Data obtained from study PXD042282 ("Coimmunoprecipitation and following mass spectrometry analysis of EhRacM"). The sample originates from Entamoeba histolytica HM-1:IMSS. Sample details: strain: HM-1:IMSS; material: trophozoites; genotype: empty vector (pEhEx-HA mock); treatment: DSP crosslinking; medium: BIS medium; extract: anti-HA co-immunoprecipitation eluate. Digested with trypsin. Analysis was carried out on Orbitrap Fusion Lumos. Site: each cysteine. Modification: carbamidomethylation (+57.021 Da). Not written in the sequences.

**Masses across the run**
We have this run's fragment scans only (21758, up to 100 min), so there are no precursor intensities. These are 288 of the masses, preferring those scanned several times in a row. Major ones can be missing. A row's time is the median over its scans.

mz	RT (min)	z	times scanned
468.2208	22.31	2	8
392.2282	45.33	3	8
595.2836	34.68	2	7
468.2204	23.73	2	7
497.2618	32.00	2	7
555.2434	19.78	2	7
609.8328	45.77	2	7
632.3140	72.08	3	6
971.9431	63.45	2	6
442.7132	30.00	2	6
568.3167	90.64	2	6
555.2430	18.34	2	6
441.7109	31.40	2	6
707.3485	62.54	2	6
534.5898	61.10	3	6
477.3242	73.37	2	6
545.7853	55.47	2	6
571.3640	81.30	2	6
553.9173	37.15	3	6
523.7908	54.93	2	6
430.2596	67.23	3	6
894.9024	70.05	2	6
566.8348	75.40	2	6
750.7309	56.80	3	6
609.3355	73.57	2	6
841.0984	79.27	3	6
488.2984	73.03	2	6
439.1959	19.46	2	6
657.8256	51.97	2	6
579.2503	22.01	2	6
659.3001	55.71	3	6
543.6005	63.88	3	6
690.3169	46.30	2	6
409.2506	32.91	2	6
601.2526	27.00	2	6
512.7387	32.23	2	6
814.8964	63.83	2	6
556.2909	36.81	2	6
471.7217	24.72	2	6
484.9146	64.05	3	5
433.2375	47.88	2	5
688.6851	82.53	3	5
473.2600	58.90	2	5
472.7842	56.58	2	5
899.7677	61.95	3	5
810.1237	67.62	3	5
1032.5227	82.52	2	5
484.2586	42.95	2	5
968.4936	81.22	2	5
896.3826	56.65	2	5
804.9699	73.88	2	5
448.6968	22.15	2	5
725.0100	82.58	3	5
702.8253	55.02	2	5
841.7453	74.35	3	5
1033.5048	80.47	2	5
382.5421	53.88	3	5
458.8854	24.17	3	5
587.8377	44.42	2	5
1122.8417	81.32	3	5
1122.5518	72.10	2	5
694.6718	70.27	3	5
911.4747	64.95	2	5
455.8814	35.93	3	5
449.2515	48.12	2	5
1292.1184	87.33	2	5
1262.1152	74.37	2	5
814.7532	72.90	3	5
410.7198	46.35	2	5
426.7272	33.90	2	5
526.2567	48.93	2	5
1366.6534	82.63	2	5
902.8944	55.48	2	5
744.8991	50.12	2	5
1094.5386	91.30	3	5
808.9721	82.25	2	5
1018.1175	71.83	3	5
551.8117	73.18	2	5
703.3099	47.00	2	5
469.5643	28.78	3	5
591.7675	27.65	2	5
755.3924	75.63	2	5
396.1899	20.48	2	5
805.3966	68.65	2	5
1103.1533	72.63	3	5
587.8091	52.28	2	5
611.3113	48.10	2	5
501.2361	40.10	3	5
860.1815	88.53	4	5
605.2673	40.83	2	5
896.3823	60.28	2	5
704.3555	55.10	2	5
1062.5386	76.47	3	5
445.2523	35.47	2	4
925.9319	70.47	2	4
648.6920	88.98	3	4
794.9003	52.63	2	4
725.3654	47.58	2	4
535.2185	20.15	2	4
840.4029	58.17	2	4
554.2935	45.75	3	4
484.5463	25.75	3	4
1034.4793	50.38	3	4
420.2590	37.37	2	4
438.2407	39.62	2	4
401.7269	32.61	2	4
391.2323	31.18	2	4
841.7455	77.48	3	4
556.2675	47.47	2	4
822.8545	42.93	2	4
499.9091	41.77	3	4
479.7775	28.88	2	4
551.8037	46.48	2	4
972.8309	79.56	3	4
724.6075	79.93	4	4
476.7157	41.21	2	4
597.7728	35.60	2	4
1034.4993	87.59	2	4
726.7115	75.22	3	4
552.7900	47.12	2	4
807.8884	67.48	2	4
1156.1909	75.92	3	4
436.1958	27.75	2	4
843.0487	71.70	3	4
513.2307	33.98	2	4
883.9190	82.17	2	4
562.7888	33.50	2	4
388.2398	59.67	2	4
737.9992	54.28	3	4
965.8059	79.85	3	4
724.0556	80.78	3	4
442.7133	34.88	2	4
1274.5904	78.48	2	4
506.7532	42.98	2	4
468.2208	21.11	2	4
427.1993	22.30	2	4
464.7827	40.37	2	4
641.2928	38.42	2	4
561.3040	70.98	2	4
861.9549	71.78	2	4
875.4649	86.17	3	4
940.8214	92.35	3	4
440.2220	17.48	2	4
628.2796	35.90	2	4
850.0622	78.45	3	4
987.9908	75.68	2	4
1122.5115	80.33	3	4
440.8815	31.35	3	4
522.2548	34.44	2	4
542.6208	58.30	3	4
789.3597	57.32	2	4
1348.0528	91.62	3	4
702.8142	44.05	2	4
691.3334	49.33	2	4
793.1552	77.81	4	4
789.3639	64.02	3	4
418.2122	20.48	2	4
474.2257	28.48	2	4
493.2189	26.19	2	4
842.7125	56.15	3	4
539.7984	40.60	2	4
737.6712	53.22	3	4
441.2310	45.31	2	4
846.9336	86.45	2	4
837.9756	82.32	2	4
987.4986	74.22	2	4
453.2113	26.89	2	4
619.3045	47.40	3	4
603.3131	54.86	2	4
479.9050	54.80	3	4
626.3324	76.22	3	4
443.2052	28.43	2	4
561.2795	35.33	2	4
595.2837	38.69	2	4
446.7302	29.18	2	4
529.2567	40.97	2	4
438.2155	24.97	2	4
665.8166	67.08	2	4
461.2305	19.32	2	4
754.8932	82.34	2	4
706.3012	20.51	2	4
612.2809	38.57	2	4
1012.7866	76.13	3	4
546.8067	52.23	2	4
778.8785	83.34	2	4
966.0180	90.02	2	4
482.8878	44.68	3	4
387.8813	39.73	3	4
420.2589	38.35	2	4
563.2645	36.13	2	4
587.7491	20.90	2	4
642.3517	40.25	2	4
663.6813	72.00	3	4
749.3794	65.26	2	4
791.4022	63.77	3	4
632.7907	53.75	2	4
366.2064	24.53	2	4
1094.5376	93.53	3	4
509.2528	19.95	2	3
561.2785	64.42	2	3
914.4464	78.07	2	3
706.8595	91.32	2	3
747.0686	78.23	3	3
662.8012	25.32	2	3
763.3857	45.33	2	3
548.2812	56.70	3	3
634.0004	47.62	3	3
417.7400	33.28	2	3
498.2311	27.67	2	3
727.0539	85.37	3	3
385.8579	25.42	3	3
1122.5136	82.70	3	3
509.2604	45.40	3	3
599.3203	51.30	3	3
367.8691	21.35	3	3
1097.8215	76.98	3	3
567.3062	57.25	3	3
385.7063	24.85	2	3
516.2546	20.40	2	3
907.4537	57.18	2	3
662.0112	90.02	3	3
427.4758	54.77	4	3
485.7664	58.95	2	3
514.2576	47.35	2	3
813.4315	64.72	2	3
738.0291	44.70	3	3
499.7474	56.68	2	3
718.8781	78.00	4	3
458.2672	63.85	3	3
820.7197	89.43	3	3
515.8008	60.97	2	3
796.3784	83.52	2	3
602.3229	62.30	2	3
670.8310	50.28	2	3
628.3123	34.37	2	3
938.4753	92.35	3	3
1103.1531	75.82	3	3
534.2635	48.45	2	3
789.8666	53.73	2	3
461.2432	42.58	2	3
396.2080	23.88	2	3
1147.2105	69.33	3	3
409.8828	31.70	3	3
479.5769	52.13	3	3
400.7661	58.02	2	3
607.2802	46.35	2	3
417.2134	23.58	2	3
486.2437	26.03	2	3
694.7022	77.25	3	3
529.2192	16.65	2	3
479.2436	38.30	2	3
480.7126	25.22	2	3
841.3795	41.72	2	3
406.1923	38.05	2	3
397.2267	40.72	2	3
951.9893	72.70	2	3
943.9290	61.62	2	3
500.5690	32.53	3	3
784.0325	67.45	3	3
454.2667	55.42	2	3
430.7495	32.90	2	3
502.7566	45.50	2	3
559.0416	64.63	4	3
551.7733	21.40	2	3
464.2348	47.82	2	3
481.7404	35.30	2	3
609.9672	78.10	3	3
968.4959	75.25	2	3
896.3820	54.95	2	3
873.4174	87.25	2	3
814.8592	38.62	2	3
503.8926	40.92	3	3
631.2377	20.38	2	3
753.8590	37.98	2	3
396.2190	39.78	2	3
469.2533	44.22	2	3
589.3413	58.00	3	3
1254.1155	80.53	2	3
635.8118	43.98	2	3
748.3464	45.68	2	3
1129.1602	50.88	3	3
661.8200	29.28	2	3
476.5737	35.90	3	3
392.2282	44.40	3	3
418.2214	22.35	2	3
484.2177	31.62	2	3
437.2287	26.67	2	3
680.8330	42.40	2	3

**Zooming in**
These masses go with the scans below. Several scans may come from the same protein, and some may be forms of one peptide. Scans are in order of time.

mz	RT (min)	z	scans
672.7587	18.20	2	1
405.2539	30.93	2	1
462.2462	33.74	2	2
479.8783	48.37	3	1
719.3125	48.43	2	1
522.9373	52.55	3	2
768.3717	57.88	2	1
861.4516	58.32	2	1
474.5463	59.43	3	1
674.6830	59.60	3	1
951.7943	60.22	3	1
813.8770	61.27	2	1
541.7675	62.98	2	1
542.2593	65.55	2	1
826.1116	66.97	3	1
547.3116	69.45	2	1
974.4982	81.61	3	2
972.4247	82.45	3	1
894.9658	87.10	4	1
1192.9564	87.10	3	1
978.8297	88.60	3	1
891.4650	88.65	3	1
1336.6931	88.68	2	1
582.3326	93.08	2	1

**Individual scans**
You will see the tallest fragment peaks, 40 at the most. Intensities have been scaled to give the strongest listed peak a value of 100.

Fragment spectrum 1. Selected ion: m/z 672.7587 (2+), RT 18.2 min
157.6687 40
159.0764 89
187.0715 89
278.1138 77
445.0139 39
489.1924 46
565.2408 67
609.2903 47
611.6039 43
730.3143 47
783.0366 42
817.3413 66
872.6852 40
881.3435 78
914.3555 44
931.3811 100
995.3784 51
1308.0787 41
Peak labels: 565.2408 (y4); 881.3435 (y7 +SND); 995.3784 (y8 +N); 187.0715 (b2 +GE); 730.3143 (y6-CH4SO); 817.3413 (y7-CH4SO); 931.3811 (y8-CH4SO); 489.1924 (y8-H2O 2+); 159.0764 (a2); 278.1138 (internal YN)
Shortlist:
#1 GEYNSNDNEM(ox)R 90%

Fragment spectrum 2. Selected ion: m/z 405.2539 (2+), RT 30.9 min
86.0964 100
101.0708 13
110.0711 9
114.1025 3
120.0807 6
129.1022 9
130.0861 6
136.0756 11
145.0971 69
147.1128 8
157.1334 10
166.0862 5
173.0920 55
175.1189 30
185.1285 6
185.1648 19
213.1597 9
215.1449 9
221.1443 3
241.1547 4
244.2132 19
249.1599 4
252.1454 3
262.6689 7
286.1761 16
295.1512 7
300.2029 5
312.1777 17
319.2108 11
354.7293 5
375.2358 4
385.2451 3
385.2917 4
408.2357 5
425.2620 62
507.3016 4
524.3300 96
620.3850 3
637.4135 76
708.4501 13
Peak labels: 175.1189 (y1 +R); 312.1777 (y2 +H); 425.2620 (y3 +L); 524.3300 (y4 +V); 262.6689 (y4 2+); 637.4135 (y5 +I); 319.2108 (y5 2+); 708.4501 (y6 +A); 354.7293 (y6 2+); 173.0920 (b2 +TA); 286.1761 (b3 +I); 385.2451 (b4 +V); 295.1512 (y2-NH3); 408.2357 (y3-NH3); 507.3016 (y4-NH3); 620.3850 (y5-NH3); 145.0971 (a2); 157.1334 (internal AI-CO); 185.1285 (internal AI); 185.1648 (internal IV-CO); 213.1597 (internal IV); 86.0964 (L/I immonium); 110.0711 (H immonium)
Shortlist:
#1 TAIVLHR 99%

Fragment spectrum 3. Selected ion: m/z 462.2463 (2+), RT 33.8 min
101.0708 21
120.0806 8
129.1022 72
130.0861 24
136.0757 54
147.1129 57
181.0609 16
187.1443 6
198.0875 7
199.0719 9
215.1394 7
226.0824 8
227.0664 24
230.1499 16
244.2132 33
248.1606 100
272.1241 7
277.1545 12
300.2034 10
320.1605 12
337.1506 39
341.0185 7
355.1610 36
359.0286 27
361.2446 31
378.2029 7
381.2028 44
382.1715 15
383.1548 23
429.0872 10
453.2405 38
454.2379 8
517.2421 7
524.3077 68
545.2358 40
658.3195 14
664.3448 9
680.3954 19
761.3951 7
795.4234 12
Peak labels: 147.1129 (y1 +K); 248.1606 (y2 +T); 361.2446 (y3 +I); 524.3077 (y4 +Y); 680.3954 (y6 +GV); 795.4234 (y7 +D); 129.1022 (y1-H2O); 130.0861 (y1-NH3); 230.1499 (y2-H2O); 226.0824 (b2-H2O); 227.0664 (b2-NH3); 382.1715 (b4-H2O); 383.1548 (b4-NH3); 545.2358 (b5-H2O); 658.3195 (b6-H2O); 101.0708 (a1); 453.2405 (precursor-H2O 2+); 187.1443 (internal IT-CO); 215.1394 (internal IT); 272.1241 (internal DGV); 277.1545 (internal YI); 320.1605 (internal GVY); 378.2029 (internal YIT); 136.0757 (Y immonium)
Shortlist:
#1 QDGVYITK 99%

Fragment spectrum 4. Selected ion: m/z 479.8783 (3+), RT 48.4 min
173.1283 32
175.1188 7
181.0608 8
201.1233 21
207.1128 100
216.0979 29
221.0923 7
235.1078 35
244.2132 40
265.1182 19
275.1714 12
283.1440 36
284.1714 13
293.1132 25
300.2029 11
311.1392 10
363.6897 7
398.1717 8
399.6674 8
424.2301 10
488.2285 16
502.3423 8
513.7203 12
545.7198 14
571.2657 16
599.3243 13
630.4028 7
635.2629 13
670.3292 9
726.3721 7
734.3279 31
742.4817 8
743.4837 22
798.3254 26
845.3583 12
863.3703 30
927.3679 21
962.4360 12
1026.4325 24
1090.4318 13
Peak labels: 284.1714 (y2 +HK); 488.2285 (y4 +GM(ox)); 635.2629 (y5 +M(ox)); 798.3254 (y6 +Y); 399.6674 (y6 2+); 927.3679 (y7 +E); 1090.4318 (y8 +Y); 545.7198 (y8 2+); 201.1233 (b2 +IS); 424.2301 (y4-CH4SO); 571.2657 (y5-CH4SO); 734.3279 (y6-CH4SO); 863.3703 (y7-CH4SO); 1026.4325 (y8-CH4SO); 513.7203 (y8-CH4SO 2+); 173.1283 (a2); 398.1717 (internal SFY)
Shortlist:
#1 ISFYEYM(ox)GM(ox)HK 99%

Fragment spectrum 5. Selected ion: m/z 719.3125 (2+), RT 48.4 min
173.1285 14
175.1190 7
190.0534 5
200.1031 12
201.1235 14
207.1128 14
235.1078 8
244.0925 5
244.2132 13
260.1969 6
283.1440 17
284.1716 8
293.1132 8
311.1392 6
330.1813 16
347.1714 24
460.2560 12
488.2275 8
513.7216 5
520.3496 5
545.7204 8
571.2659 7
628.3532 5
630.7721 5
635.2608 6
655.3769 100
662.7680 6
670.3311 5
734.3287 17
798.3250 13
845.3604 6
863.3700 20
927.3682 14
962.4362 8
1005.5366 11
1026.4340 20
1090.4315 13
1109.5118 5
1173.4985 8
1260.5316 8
The same neutral mass as scan 4, at another charge and at about the same time. The peaks in common include that scan's b2, y2, y4, y5, y6, y7, y8 and y8 2+.
Peak labels: 284.1716 (y2 +HK); 488.2275 (y4 +GM(ox)); 635.2608 (y5 +M(ox)); 798.3250 (y6 +Y); 927.3682 (y7 +E); 1090.4315 (y8 +Y); 545.7204 (y8 2+); 662.7680 (y10 2+ +SF); 201.1235 (b2 +IS); 571.2659 (y5-CH4SO); 734.3287 (y6-CH4SO); 863.3700 (y7-CH4SO); 1026.4340 (y8-CH4SO); 513.7216 (y8-CH4SO 2+); 1173.4985 (y9-CH4SO); 1260.5316 (y10-CH4SO); 630.7721 (y10-CH4SO 2+); 330.1813 (b3-H2O); 173.1285 (a2)
Shortlist:
#1 ISFYEYM(ox)GM(ox)HK 99%

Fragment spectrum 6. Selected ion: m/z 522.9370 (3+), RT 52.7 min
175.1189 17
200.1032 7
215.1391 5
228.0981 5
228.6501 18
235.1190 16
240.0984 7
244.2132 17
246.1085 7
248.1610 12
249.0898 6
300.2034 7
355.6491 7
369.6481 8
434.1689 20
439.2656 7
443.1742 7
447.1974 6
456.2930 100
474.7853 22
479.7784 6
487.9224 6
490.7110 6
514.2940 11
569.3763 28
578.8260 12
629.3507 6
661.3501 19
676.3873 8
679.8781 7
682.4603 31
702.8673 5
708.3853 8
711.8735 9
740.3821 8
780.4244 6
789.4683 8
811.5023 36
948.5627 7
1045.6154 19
Peak labels: 175.1189 (y1 +R); 456.2930 (y4 +PAL); 228.6501 (y4 2+); 569.3763 (y5 +I); 682.4603 (y6 +I); 811.5023 (y7 +E); 948.5627 (y8 +H); 474.7853 (y8 2+); 1045.6154 (y9 +P); 661.3501 (y11 2+ +M(ox)E); 711.8735 (y12 2+ +T); 740.3821 (y13 2+ +G); 246.1085 (b3 +SGT); 443.1742 (b8 2+); 439.2656 (y4-NH3); 578.8260 (y10-H2O 2+); 629.3507 (y11-CH4SO 2+); 679.8781 (y12-CH4SO 2+); 702.8673 (y12-H2O 2+); 708.3853 (y13-CH4SO 2+); 228.0981 (b3-H2O); 369.6481 (b7-H2O 2+); 434.1689 (b8-H2O 2+); 490.7110 (b9-H2O 2+); 235.1190 (internal PH); 249.0898 (internal TM(ox))
Shortlist:
#1 SGTM(ox)EPHEIIPALR 99%

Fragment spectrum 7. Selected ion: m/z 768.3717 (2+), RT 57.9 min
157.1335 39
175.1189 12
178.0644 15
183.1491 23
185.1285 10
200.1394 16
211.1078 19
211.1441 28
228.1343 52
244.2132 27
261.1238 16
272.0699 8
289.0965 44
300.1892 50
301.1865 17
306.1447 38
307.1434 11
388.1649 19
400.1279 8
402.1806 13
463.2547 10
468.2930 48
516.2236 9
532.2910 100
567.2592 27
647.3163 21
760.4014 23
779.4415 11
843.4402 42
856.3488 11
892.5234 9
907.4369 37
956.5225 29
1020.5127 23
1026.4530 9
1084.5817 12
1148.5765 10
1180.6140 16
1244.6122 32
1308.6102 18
Peak labels: 175.1189 (y1 +R); 532.2910 (y4 +PM(ox)L); 647.3163 (y5 +D); 760.4014 (y6 +L); 907.4369 (y7 +M(ox)); 1020.5127 (y8 +I); 1148.5765 (y9 +Q); 1308.6102 (y10 +C); 228.1343 (b2 +VQ); 388.1649 (b3 +C); 516.2236 (b4 +Q); 468.2930 (y4-CH4SO); 843.4402 (y7-CH4SO); 956.5225 (y8-CH4SO); 1084.5817 (y9-CH4SO); 1244.6122 (y10-CH4SO); 211.1078 (b2-NH3); 200.1394 (a2); 402.1806 (internal CQI)
Shortlist:
#1 VQCQIM(ox)LDPM(ox)LR 99%

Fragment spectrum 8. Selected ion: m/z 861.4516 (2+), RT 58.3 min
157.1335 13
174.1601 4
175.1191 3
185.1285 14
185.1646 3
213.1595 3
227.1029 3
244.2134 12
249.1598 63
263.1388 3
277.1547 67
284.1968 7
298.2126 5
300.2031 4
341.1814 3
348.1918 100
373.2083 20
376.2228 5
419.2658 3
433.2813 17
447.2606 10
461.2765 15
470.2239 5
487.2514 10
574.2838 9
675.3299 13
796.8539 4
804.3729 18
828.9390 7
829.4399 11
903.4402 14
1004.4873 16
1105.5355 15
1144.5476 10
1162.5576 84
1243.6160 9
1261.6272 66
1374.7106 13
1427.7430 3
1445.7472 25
Peak labels: 373.2083 (y3 +PEK); 487.2514 (y4 +N); 574.2838 (y5 +S); 675.3299 (y6 +T); 804.3729 (y7 +E); 903.4402 (y8 +V); 1004.4873 (y9 +T); 1105.5355 (y10 +T); 1162.5576 (y11 +G); 1261.6272 (y12 +V); 1374.7106 (y13 +I); 1445.7472 (y14 +A); 277.1547 (b2 +YI); 348.1918 (b3 +A); 461.2765 (b4 +I); 470.2239 (y4-NH3); 1144.5476 (y11-H2O); 1243.6160 (y12-H2O); 1427.7430 (y14-H2O); 249.1598 (a2); 433.2813 (a4); 157.1335 (internal IA-CO); 185.1285 (internal IA); 185.1646 (internal IV-CO); 213.1595 (internal IV); 227.1029 (internal PE); 284.1968 (internal AIV); 298.2126 (internal IAI)
Shortlist:
#1 YIAIVGTTVETSNPEK 99%

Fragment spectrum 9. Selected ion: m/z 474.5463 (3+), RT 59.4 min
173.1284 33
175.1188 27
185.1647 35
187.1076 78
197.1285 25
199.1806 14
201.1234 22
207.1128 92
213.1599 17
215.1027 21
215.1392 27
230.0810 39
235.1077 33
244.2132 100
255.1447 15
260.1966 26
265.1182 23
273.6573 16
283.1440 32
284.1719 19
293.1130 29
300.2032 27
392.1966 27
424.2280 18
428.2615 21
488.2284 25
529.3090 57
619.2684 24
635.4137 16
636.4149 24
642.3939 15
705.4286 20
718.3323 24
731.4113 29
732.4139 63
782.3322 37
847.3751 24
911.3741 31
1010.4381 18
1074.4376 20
Against scan 5, the neutral mass is about 15.99 Da lighter. Recurring here: that scan's b2, y2 and y4. Moved by the same mass: scan 5's y5 to 619.2684, y6 to 782.3322, y7 to 911.3741, y8 to 1074.4376.
Peak labels: 284.1719 (y2 +HK); 488.2284 (y4 +GM(ox)); 619.2684 (y5 +M); 782.3322 (y6 +Y); 911.3741 (y7 +E); 1074.4376 (y8 +Y); 201.1234 (b2 +IS); 424.2280 (y4-CH4SO); 718.3323 (y6-CH4SO); 847.3751 (y7-CH4SO); 1010.4381 (y8-CH4SO); 173.1284 (a2)
Shortlist:
#1 ISFYEYMGM(ox)HK 98%

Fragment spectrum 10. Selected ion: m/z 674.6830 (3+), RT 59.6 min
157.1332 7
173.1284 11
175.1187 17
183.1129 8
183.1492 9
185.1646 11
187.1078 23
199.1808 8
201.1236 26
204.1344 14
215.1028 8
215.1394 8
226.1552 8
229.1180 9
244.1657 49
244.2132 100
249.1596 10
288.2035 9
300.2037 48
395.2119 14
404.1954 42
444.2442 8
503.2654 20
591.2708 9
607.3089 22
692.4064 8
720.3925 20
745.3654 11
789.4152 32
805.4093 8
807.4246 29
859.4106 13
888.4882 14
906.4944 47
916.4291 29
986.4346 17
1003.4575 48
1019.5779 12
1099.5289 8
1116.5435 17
Peak labels: 244.1657 (y2 +PK); 404.1954 (y3 +C); 503.2654 (y4 +V); 745.3654 (y6 +NQ); 859.4106 (y7 +N); 916.4291 (y8 +G); 1003.4575 (y9 +S); 1116.5435 (y10 +L); 444.2442 (b4); 607.3089 (b5 +Y); 720.3925 (b6 +I); 807.4246 (b7 +S); 906.4944 (b8 +V); 1019.5779 (b9 +L); 226.1552 (y2-H2O); 986.4346 (y9-NH3); 1099.5289 (y10-NH3); 789.4152 (b7-H2O); 395.2119 (b7-H2O 2+); 888.4882 (b8-H2O); 173.1284 (internal IS-CO); 183.1129 (internal IS-H2O); 187.1078 (internal SV); 201.1236 (internal IS); 229.1180 (internal DI)
Shortlist:
#1 KSDIYISVLSGNNQVCPK 99%

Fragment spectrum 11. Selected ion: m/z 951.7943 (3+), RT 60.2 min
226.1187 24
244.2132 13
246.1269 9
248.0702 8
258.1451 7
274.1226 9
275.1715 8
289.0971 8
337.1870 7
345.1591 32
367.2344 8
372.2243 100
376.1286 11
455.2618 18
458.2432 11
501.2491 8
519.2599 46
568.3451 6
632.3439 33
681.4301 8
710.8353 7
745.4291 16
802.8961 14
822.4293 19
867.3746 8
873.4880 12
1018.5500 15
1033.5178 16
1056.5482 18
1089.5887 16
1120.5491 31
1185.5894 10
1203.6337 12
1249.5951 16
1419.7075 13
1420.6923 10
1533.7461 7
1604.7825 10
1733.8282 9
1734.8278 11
Peak labels: 275.1715 (y2 +QK); 372.2243 (y3 +P); 519.2599 (y4 +M(ox)); 632.3439 (y5 +I); 745.4291 (y6 +I); 873.4880 (y7 +Q); 1033.5178 (y8 +C); 1120.5491 (y9 +S); 1249.5951 (y10 +E); 345.1591 (b3 +AIC); 458.2432 (b4 +I); 822.4293 (b7 +LNH); 1018.5500 (b9 +PV); 1089.5887 (b10 +A); 1203.6337 (b11 +N); 1419.7075 (b13 +TD); 1533.7461 (b14 +N); 1604.7825 (b15 +A); 802.8961 (b15 2+); 1733.8282 (b16 +E); 258.1451 (y2-NH3); 455.2618 (y4-CH4SO); 501.2491 (y4-H2O); 568.3451 (y5-CH4SO); 681.4301 (y6-CH4SO); 1056.5482 (y9-CH4SO); 1185.5894 (y10-CH4SO); 226.1187 (internal PQ); 246.1269 (internal IC-CO); 248.0702 (internal SC); 274.1226 (internal IC); 289.0971 (internal CQ); 376.1286 (internal SCQ); 1734.8278 (b16 isotope)
Shortlist:
#1 AICILNHPVANTDNAESCQIIM(ox)PQK 99%

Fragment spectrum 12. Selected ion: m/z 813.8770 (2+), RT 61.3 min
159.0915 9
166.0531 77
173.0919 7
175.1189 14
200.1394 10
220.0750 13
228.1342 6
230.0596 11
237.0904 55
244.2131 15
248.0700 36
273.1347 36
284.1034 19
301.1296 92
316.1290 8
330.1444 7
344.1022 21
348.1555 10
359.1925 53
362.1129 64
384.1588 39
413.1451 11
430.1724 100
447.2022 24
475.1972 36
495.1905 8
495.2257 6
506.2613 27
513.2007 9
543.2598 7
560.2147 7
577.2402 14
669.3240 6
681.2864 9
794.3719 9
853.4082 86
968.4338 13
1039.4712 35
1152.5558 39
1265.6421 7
Peak labels: 359.1925 (y3 +PDK); 506.2613 (y4 +F); 669.3240 (y5 +Y); 853.4082 (y7 +PS); 968.4338 (y8 +D); 1039.4712 (y9 +A); 1152.5558 (y10 +I); 1265.6421 (y11 +I); 248.0700 (b2 +CS); 362.1129 (b3 +N); 475.1972 (b4 +I); 230.0596 (b2-H2O); 344.1022 (b3-H2O); 220.0750 (a2); 447.2022 (a4); 200.1394 (internal NI-CO); 228.1342 (internal NI); 330.1444 (internal PSY-H2O); 348.1555 (internal PSY); 495.2257 (internal PSYF)
Shortlist:
#1 CSNIIADPSYFPDK 99%

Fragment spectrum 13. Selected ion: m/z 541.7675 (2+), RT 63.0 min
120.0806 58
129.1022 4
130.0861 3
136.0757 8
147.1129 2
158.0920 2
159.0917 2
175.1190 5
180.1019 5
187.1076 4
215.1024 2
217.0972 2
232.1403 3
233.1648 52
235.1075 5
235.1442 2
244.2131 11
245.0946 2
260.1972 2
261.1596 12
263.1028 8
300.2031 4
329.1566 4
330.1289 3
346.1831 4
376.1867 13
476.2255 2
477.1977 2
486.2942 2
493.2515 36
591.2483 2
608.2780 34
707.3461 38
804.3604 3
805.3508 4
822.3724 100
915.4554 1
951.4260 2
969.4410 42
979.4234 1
Peak labels: 175.1190 (y1 +R); 232.1403 (y2 +G); 346.1831 (y3 +N); 493.2515 (y4 +F); 608.2780 (y5 +D); 707.3461 (y6 +V); 822.3724 (y7 +D); 969.4410 (y8 +F); 261.1596 (b2 +IF); 376.1867 (b3 +D); 158.0920 (y1-NH3); 329.1566 (y3-NH3); 476.2255 (y4-NH3); 591.2483 (y5-NH3); 804.3604 (y7-H2O); 805.3508 (y7-NH3); 951.4260 (y8-H2O); 233.1648 (a2); 187.1076 (internal DV-CO); 215.1024 (internal DV); 235.1075 (internal FD-CO); 263.1028 (internal FD); 330.1289 (internal DVD); 477.1977 (internal FDVD); 120.0806 (F immonium)
Shortlist:
#1 IFDVDFNGR 99%

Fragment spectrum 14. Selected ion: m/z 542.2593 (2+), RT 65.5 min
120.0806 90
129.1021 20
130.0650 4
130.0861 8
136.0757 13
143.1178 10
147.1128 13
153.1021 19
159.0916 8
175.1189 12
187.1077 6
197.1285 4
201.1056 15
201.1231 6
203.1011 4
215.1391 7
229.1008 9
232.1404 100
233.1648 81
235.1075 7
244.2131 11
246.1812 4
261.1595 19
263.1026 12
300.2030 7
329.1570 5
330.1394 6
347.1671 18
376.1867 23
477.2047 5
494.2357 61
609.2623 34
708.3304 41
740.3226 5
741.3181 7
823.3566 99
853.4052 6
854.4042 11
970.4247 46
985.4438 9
Compared with scan 13, this peptide measures about 0.98 Da heavier. Recurring here: that scan's b2, b3, y1 and y2. Shifted by that mass: that scan's y3 to 347.1671, y4 to 494.2357, y5 to 609.2623, y6 to 708.3304, y7 to 823.3566.
Peak labels: 175.1189 (y1 +R); 232.1404 (y2 +G); 347.1671 (y3 +N(deam)); 494.2357 (y4 +F); 609.2623 (y5 +D); 708.3304 (y6 +V); 823.3566 (y7 +D); 970.4247 (y8 +F); 261.1595 (b2 +IF); 376.1867 (b3 +D); 329.1570 (y3-H2O); 330.1394 (y3-NH3); 477.2047 (y4-NH3); 233.1648 (a2); 235.1075 (internal FD-CO); 263.1026 (internal FD); 120.0806 (F immonium)
Shortlist:
#1 IFDVDFN(deam)GR 99%

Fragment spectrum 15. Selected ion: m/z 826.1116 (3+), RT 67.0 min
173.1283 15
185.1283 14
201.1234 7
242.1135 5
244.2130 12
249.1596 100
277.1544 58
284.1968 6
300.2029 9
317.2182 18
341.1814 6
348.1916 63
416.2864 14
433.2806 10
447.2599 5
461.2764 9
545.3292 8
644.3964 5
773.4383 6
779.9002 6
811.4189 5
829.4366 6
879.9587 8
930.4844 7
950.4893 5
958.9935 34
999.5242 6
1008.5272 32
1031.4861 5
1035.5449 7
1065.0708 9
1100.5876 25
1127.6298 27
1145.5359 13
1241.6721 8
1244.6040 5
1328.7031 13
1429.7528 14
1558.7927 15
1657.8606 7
Against scan 8, the neutral mass is about 754.42 Da heavier. Recurring here: that scan's b2, b3 and b4. Moved by the same mass: scan 8's y3 to 1127.6298 (y10 here), y4 to 1241.6721 (y11 here), y5 to 1328.7031 (y12 here), y6 to 1429.7528 (y13 here), y7 to 1558.7927 (y14 here).
Peak labels: 317.2182 (y3 +GLK); 416.2864 (y4 +V); 545.3292 (y5 +E); 644.3964 (y6 +V); 773.4383 (y7 +E); 1127.6298 (y10 +PEK); 1241.6721 (y11 +N); 1328.7031 (y12 +S); 1429.7528 (y13 +T); 1558.7927 (y14 +E); 779.9002 (y14 2+); 1657.8606 (y15 +V); 829.4366 (y15 2+); 879.9587 (y16 2+ +T); 930.4844 (y17 2+ +T); 958.9935 (y18 2+ +G); 1008.5272 (y19 2+ +V); 1065.0708 (y20 2+ +I); 1100.5876 (y21 2+ +A); 277.1544 (b2 +YI); 348.1916 (b3 +A); 461.2764 (b4 +I); 950.4893 (y18-NH3 2+); 999.5242 (y19-H2O 2+); 249.1596 (a2); 433.2806 (a4); 173.1283 (internal TV-CO); 185.1283 (internal IA); 201.1234 (internal TV); 284.1968 (internal AIV)
Shortlist:
#1 YIAIVGTTVETSNPEKEVEVGLK 99%

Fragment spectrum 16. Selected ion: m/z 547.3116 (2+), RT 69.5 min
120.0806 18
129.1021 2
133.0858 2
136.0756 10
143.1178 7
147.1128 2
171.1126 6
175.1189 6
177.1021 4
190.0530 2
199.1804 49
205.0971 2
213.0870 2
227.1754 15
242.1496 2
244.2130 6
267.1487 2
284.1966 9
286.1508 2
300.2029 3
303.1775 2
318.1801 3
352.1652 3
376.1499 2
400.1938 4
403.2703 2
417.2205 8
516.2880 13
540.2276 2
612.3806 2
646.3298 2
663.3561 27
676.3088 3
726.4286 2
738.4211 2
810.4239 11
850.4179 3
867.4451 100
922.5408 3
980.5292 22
Peak labels: 175.1189 (y1 +R); 303.1775 (y2 +Q); 417.2205 (y3 +N); 516.2880 (y4 +V); 663.3561 (y5 +F); 810.4239 (y6 +F); 867.4451 (y7 +G); 980.5292 (y8 +L); 227.1754 (b2 +IL); 284.1966 (b3 +G); 286.1508 (y2-NH3); 400.1938 (y3-NH3); 646.3298 (y5-NH3); 850.4179 (y7-NH3); 199.1804 (a2); 143.1178 (internal LG-CO); 171.1126 (internal LG); 177.1021 (internal GF-CO); 205.0971 (internal GF); 318.1801 (internal LGF); 352.1652 (internal GFF); 120.0806 (F immonium)
Shortlist:
#1 ILGFFVNQR 99%

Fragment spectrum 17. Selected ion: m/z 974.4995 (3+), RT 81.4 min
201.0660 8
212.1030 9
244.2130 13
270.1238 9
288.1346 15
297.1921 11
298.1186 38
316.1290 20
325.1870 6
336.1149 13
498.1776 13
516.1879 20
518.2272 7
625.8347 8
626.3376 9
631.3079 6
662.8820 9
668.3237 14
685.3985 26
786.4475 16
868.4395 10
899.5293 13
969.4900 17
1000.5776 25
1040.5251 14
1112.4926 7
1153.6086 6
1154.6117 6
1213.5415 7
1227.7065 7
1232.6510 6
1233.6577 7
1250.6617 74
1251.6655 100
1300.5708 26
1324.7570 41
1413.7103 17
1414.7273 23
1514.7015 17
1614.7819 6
Peak labels: 685.3985 (y6); 786.4475 (y7 +T); 899.5293 (y8 +L); 1000.5776 (y9 +T); 1227.7065 (y12 +GGI); 1324.7570 (y13 +P); 662.8820 (y13 2+); 1040.5251 (b10-CH4SO)
Shortlist:
#1 SGTIEINELM(ox)M(ox)AQFPGGITLTPQTALR 60%

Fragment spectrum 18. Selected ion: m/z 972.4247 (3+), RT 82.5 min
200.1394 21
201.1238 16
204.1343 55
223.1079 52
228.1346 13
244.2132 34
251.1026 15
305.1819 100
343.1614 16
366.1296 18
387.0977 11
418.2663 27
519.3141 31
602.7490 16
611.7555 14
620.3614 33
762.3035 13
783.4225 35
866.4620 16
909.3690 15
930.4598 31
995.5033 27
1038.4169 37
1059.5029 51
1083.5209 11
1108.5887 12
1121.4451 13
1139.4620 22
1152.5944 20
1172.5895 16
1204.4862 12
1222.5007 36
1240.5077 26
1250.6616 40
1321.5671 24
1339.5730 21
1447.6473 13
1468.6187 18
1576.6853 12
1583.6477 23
Peak labels: 204.1343 (y2 +GK); 305.1819 (y3 +T); 418.2663 (y4 +I); 519.3141 (y5 +T); 620.3614 (y6 +T); 783.4225 (y7 +Y); 930.4598 (y8 +M(ox)); 1059.5029 (y9 +E); 1172.5895 (y10 +L); 1447.6473 (y12 +DC); 1576.6853 (y13 +E); 251.1026 (b2 +SY); 366.1296 (b3 +D); 762.3035 (b7); 909.3690 (b8 +F); 1038.4169 (b9 +E); 1139.4620 (b10 +T); 1240.5077 (b11 +T); 1339.5730 (b12 +V); 1468.6187 (b13 +E); 1583.6477 (b14 +D); 201.1238 (y4-NH3 2+); 866.4620 (y8-CH4SO); 995.5033 (y9-CH4SO); 1108.5887 (y10-CH4SO); 1121.4451 (b10-H2O); 1222.5007 (b11-H2O); 611.7555 (b11-H2O 2+); 1321.5671 (b12-H2O); 223.1079 (a2)
Shortlist:
#1 SYDATSHFETTVEDCLEM(ox)YTTITGK 99%

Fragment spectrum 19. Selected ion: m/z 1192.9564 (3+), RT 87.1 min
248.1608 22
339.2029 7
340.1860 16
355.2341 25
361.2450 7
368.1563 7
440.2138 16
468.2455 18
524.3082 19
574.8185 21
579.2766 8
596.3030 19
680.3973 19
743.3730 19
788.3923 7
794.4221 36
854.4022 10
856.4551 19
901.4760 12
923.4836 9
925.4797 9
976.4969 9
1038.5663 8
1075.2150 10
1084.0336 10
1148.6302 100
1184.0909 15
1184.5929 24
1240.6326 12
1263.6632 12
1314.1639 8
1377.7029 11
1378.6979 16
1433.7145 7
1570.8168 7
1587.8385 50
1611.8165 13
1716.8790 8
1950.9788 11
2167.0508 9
Compared with scan 3, the neutral mass is about 2653.37 Da heavier. The peaks in common include scan 3's y2, y3, y4 and y6.
Peak labels: 248.1608 (y2 +TK); 361.2450 (y3 +I); 524.3082 (y4 +Y); 680.3973 (y6 +GV); 923.4836 (y8 +QD); 1148.6302 (y10 +PK); 574.8185 (y10 2+); 1263.6632 (y11 +D); 1377.7029 (y12 +N); 1587.8385 (y14 +PI); 794.4221 (y14 2+); 1716.8790 (y15 +E); 1950.9788 (y17 +SF); 2167.0508 (y19 +TD); 1084.0336 (y19 2+); 1184.0909 (y21 2+ +SI); 1240.6326 (y22 2+ +I); 1314.1639 (y23 2+ +F); 1611.8165 (y28 2+); 355.2341 (b3 +LLQ); 1570.8168 (y14-NH3); 1433.7145 (y25-NH3 2+); 339.2029 (internal LQP); 340.1860 (internal PIE); 440.2138 (internal PIND); 468.2455 (internal QPIE); 596.3030 (internal PIEQQ); 743.3730 (internal PIEQQF); 1184.5929 (y21 2+ isotope); 1378.6979 (y12 isotope)
Shortlist:
#1 LLQPIEQQFISITDSFEPINDPKQDGVYITK 99%

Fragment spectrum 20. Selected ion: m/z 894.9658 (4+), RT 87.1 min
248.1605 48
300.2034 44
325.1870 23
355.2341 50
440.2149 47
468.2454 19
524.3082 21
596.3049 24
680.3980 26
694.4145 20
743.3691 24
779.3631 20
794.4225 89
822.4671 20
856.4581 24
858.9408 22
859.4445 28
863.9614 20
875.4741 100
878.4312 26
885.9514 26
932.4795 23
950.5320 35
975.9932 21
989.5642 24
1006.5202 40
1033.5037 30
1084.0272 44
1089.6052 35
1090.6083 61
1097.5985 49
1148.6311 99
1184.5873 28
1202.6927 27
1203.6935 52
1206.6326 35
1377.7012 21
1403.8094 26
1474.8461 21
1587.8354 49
Same neutral mass as scan 19, in a different charge state and at about the same time. Recurring here: that scan's y2, y4, y6, y10, y12, y14, y14 2+ and y19 2+.
Peak labels: 248.1605 (y2 +TK); 524.3082 (y4 +YI); 680.3980 (y6 +GV); 1148.6311 (y10); 1377.7012 (y12 +ND); 1587.8354 (y14 +PI); 794.4225 (y14 2+); 858.9408 (y15 2+ +E); 932.4795 (y16 2+ +F); 975.9932 (y17 2+ +S); 1033.5037 (y18 2+ +D); 1084.0272 (y19 2+ +T); 355.2341 (b3 +LLQ); 694.4145 (b6 +PIE); 822.4671 (b7 +Q); 950.5320 (b8 +Q); 1097.5985 (b9 +F); 325.1870 (internal PIN); 440.2149 (internal PIND); 468.2454 (internal QPIE); 596.3049 (internal PIEQQ); 743.3691 (internal PIEQQF); 859.4445 (y15 2+ isotope)
Shortlist:
#1 LLQPIEQQFISITDSFEPINDPKQDGVYITK 99%

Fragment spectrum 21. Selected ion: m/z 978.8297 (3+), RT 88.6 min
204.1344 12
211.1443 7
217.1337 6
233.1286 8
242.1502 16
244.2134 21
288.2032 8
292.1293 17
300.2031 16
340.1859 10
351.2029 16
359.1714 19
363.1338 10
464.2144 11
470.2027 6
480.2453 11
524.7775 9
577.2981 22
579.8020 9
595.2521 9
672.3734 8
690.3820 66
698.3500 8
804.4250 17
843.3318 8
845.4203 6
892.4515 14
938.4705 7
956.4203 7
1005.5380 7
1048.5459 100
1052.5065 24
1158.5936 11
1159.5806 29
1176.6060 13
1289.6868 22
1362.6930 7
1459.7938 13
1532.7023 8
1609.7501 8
Peak labels: 204.1344 (y2 +GK); 351.2029 (y3 +F); 480.2453 (y4 +E); 804.4250 (y7 +NPI); 1048.5459 (y9 +PF); 524.7775 (y9 2+); 1176.6060 (y10 +Q); 1289.6868 (y11 +I); 1459.7938 (y13 +GI); 464.2144 (b4); 577.2981 (b5 +L); 690.3820 (b6 +I); 938.4705 (b8 +TM(ox)); 1052.5065 (b9 +N); 1532.7023 (b13); 1158.5936 (y10-H2O); 1159.5806 (y10-NH3); 579.8020 (y10-H2O 2+); 672.3734 (b6-H2O); 211.1443 (internal PI); 242.1502 (internal QL); 292.1293 (internal YQ); 340.1859 (internal PIE); 359.1714 (internal PFN); 363.1338 (internal TM(ox)N); 698.3500 (internal PFNPIE)
Shortlist:
#1 TAYQLITM(ox)NPYYGIIQPFNPIEFGK 99%

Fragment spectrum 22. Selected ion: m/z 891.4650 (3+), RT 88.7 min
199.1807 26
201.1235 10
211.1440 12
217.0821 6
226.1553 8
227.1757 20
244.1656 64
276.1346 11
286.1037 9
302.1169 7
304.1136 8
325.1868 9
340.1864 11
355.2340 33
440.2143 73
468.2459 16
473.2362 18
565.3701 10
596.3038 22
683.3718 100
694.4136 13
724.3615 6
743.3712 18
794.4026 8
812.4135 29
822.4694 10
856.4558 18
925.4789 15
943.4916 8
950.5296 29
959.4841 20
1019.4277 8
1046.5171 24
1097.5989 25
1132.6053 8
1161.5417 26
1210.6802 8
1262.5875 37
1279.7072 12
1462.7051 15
Against scan 20, this peptide measures about 904.46 Da lighter. Shared peaks include scan 20's b3, b6, b7, b8 and b9. Moved by the same mass: that scan's y10 to 244.1656 (y2 here), y12 to 473.2362 (y4 here), y14 to 683.3718 (y6 here).
Peak labels: 244.1656 (y2 +PK); 473.2362 (y4 +ND); 683.3718 (y6 +PI); 812.4135 (y7 +E); 959.4841 (y8 +F); 1046.5171 (y9 +S); 1161.5417 (y10 +D); 1262.5875 (y11 +T); 1462.7051 (y13 +SI); 227.1757 (b2 +LL); 355.2340 (b3 +Q); 565.3701 (b5 +PI); 694.4136 (b6 +E); 822.4694 (b7 +Q); 950.5296 (b8 +Q); 1097.5989 (b9 +F); 1210.6802 (b10 +I); 226.1553 (y2-H2O); 794.4026 (y7-H2O); 1279.7072 (b11-H2O); 199.1807 (a2); 201.1235 (internal IS); 211.1440 (internal PI); 217.0821 (internal TD); 276.1346 (internal QF); 286.1037 (internal TDS-H2O); 304.1136 (internal TDS); 325.1868 (internal PIN); 340.1864 (internal PIE); 440.2143 (internal PIND); 468.2459 (internal QPIE); 596.3038 (internal PIEQQ); 743.3712 (internal PIEQQF)
Shortlist:
#1 LLQPIEQQFISITDSFEPINDPK 99%

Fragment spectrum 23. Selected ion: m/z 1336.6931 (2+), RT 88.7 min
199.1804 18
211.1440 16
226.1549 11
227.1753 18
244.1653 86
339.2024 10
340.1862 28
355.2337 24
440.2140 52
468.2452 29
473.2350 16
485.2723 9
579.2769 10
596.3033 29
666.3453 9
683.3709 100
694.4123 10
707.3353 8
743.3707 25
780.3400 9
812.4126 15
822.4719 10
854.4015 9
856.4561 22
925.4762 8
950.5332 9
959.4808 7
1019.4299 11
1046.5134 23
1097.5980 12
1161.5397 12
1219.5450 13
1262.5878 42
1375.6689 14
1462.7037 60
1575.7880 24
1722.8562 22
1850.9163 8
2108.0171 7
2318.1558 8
Same neutral mass as scan 22, at another charge and at about the same time. Shared peaks include scan 22's y4, y6, y7, y8, y9, y10, y11 and y13.
Peak labels: 244.1653 (y2 +PK); 473.2350 (y4 +ND); 683.3709 (y6 +PI); 812.4126 (y7 +E); 959.4808 (y8 +F); 1046.5134 (y9 +S); 1161.5397 (y10 +D); 1262.5878 (y11 +T); 1375.6689 (y12 +I); 1462.7037 (y13 +S); 1575.7880 (y14 +I); 1722.8562 (y15 +F); 1850.9163 (y16 +Q); 2108.0171 (y18 +EQ); 2318.1558 (y20 +PI); 227.1753 (b2 +LL); 355.2337 (b3 +Q); 694.4123 (b6 +PIE); 822.4719 (b7 +Q); 950.5332 (b8 +Q); 1097.5980 (b9 +F); 226.1549 (y2-H2O); 666.3453 (y6-NH3); 199.1804 (a2); 211.1440 (internal PI); 339.2024 (internal LQP); 340.1862 (internal PIE); 440.2140 (internal PIND); 468.2452 (internal QPIE); 596.3033 (internal PIEQQ); 743.3707 (internal PIEQQF)
Shortlist:
#1 LLQPIEQQFISITDSFEPINDPK 99%

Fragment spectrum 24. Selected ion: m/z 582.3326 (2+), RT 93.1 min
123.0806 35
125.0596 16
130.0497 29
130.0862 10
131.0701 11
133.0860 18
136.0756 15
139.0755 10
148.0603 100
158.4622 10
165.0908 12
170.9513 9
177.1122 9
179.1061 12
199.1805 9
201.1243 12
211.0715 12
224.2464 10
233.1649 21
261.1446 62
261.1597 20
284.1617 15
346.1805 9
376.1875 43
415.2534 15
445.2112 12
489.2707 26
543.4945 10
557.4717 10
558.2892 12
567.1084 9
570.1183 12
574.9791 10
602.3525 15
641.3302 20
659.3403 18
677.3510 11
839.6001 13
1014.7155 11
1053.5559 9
Peak labels: 148.0603 (y1 +E); 261.1446 (y2 +L); 261.1597 (b2 +FL); 376.1875 (b3 +D); 489.2707 (b4 +I); 602.3525 (b5 +I); 130.0497 (y1-H2O); 233.1649 (a2); 201.1243 (internal SL); 415.2534 (internal IITS)
Shortlist:
#1 FLDIITSLLE 99%

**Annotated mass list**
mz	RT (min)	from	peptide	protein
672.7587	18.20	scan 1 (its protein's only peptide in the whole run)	GEYNSNDNEM(ox)R	Saposin B-type domain-containing protein (C4M1J7) (rests on one peptide)
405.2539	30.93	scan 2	TAIVLHR	EF-hand calcium-binding domain containing protein (C4LVG7)
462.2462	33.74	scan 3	QDGVYITK	Rab GDP dissociation inhibitor (B1N309)
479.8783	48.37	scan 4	ISFYEYM(ox)GM(ox)HK	EF-hand calcium-binding domain containing protein (C4LVG7)
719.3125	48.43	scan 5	ISFYEYM(ox)GM(ox)HK	EF-hand calcium-binding domain containing protein (C4LVG7)
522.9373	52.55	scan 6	SGTM(ox)EPHEIIPALR	EF-hand calcium-binding domain containing protein (C4LVG7)
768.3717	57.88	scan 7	VQCQIM(ox)LDPM(ox)LR	EF-hand calcium-binding domain containing protein (C4LVG7)
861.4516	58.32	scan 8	YIAIVGTTVETSNPEK	Rab GDP dissociation inhibitor (B1N309)
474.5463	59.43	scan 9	ISFYEYMGM(ox)HK	EF-hand calcium-binding domain containing protein (C4LVG7)
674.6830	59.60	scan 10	KSDIYISVLSGNNQVCPK	Rab GDP dissociation inhibitor (B1N309)
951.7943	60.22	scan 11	AICILNHPVANTDNAESCQIIM(ox)PQK	Rab GDP dissociation inhibitor (B1N309)
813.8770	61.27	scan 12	CSNIIADPSYFPDK	Rab GDP dissociation inhibitor (B1N309)
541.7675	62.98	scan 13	IFDVDFNGR	EF-hand calcium-binding domain containing protein (C4LVG7)
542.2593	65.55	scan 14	IFDVDFN(deam)GR	EF-hand calcium-binding domain containing protein (C4LVG7)
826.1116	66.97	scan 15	YIAIVGTTVETSNPEKEVEVGLK	Rab GDP dissociation inhibitor (B1N309)
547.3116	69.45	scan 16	ILGFFVNQR	EF-hand calcium-binding domain containing protein (C4LVG7)
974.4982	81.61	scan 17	SGTIEINELM(ox)M(ox)AQFPGGITLTPQTALR (uncertain)	EF-hand calcium-binding domain containing protein (C4LVG7), if the peptide is right
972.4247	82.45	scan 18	SYDATSHFETTVEDCLEM(ox)YTTITGK	Rab GDP dissociation inhibitor (B1N309)
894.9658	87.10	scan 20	LLQPIEQQFISITDSFEPINDPKQDGVYITK	Rab GDP dissociation inhibitor (B1N309)
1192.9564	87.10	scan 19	LLQPIEQQFISITDSFEPINDPKQDGVYITK	Rab GDP dissociation inhibitor (B1N309)
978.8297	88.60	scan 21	TAYQLITM(ox)NPYYGIIQPFNPIEFGK	EF-hand calcium-binding domain containing protein (C4LVG7)
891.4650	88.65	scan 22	LLQPIEQQFISITDSFEPINDPK	Rab GDP dissociation inhibitor (B1N309)
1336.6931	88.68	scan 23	LLQPIEQQFISITDSFEPINDPK	Rab GDP dissociation inhibitor (B1N309)
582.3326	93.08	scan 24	FLDIITSLLE	EF-hand calcium-binding domain containing protein (C4LVG7)

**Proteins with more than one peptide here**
- Scans 2, 4, 5, 6, 7, 9, 13, 14, 16, 21 and 24: 8 peptides of EF-hand calcium-binding domain containing protein (EHI_197510, C4LVG7). These scans cover residues 67-78, 139-158, 175-204 and 230-264 of its 264 residues. Scan 17 may belong here too.
- Scans 3, 8, 10, 11, 12, 15, 18, 19, 20, 22 and 23: 9 peptides of Rab GDP dissociation inhibitor (EHI_167060, B1N309). These scans cover residues 277-290, 300-324, 329-346 and 349-427 of its 439 residues.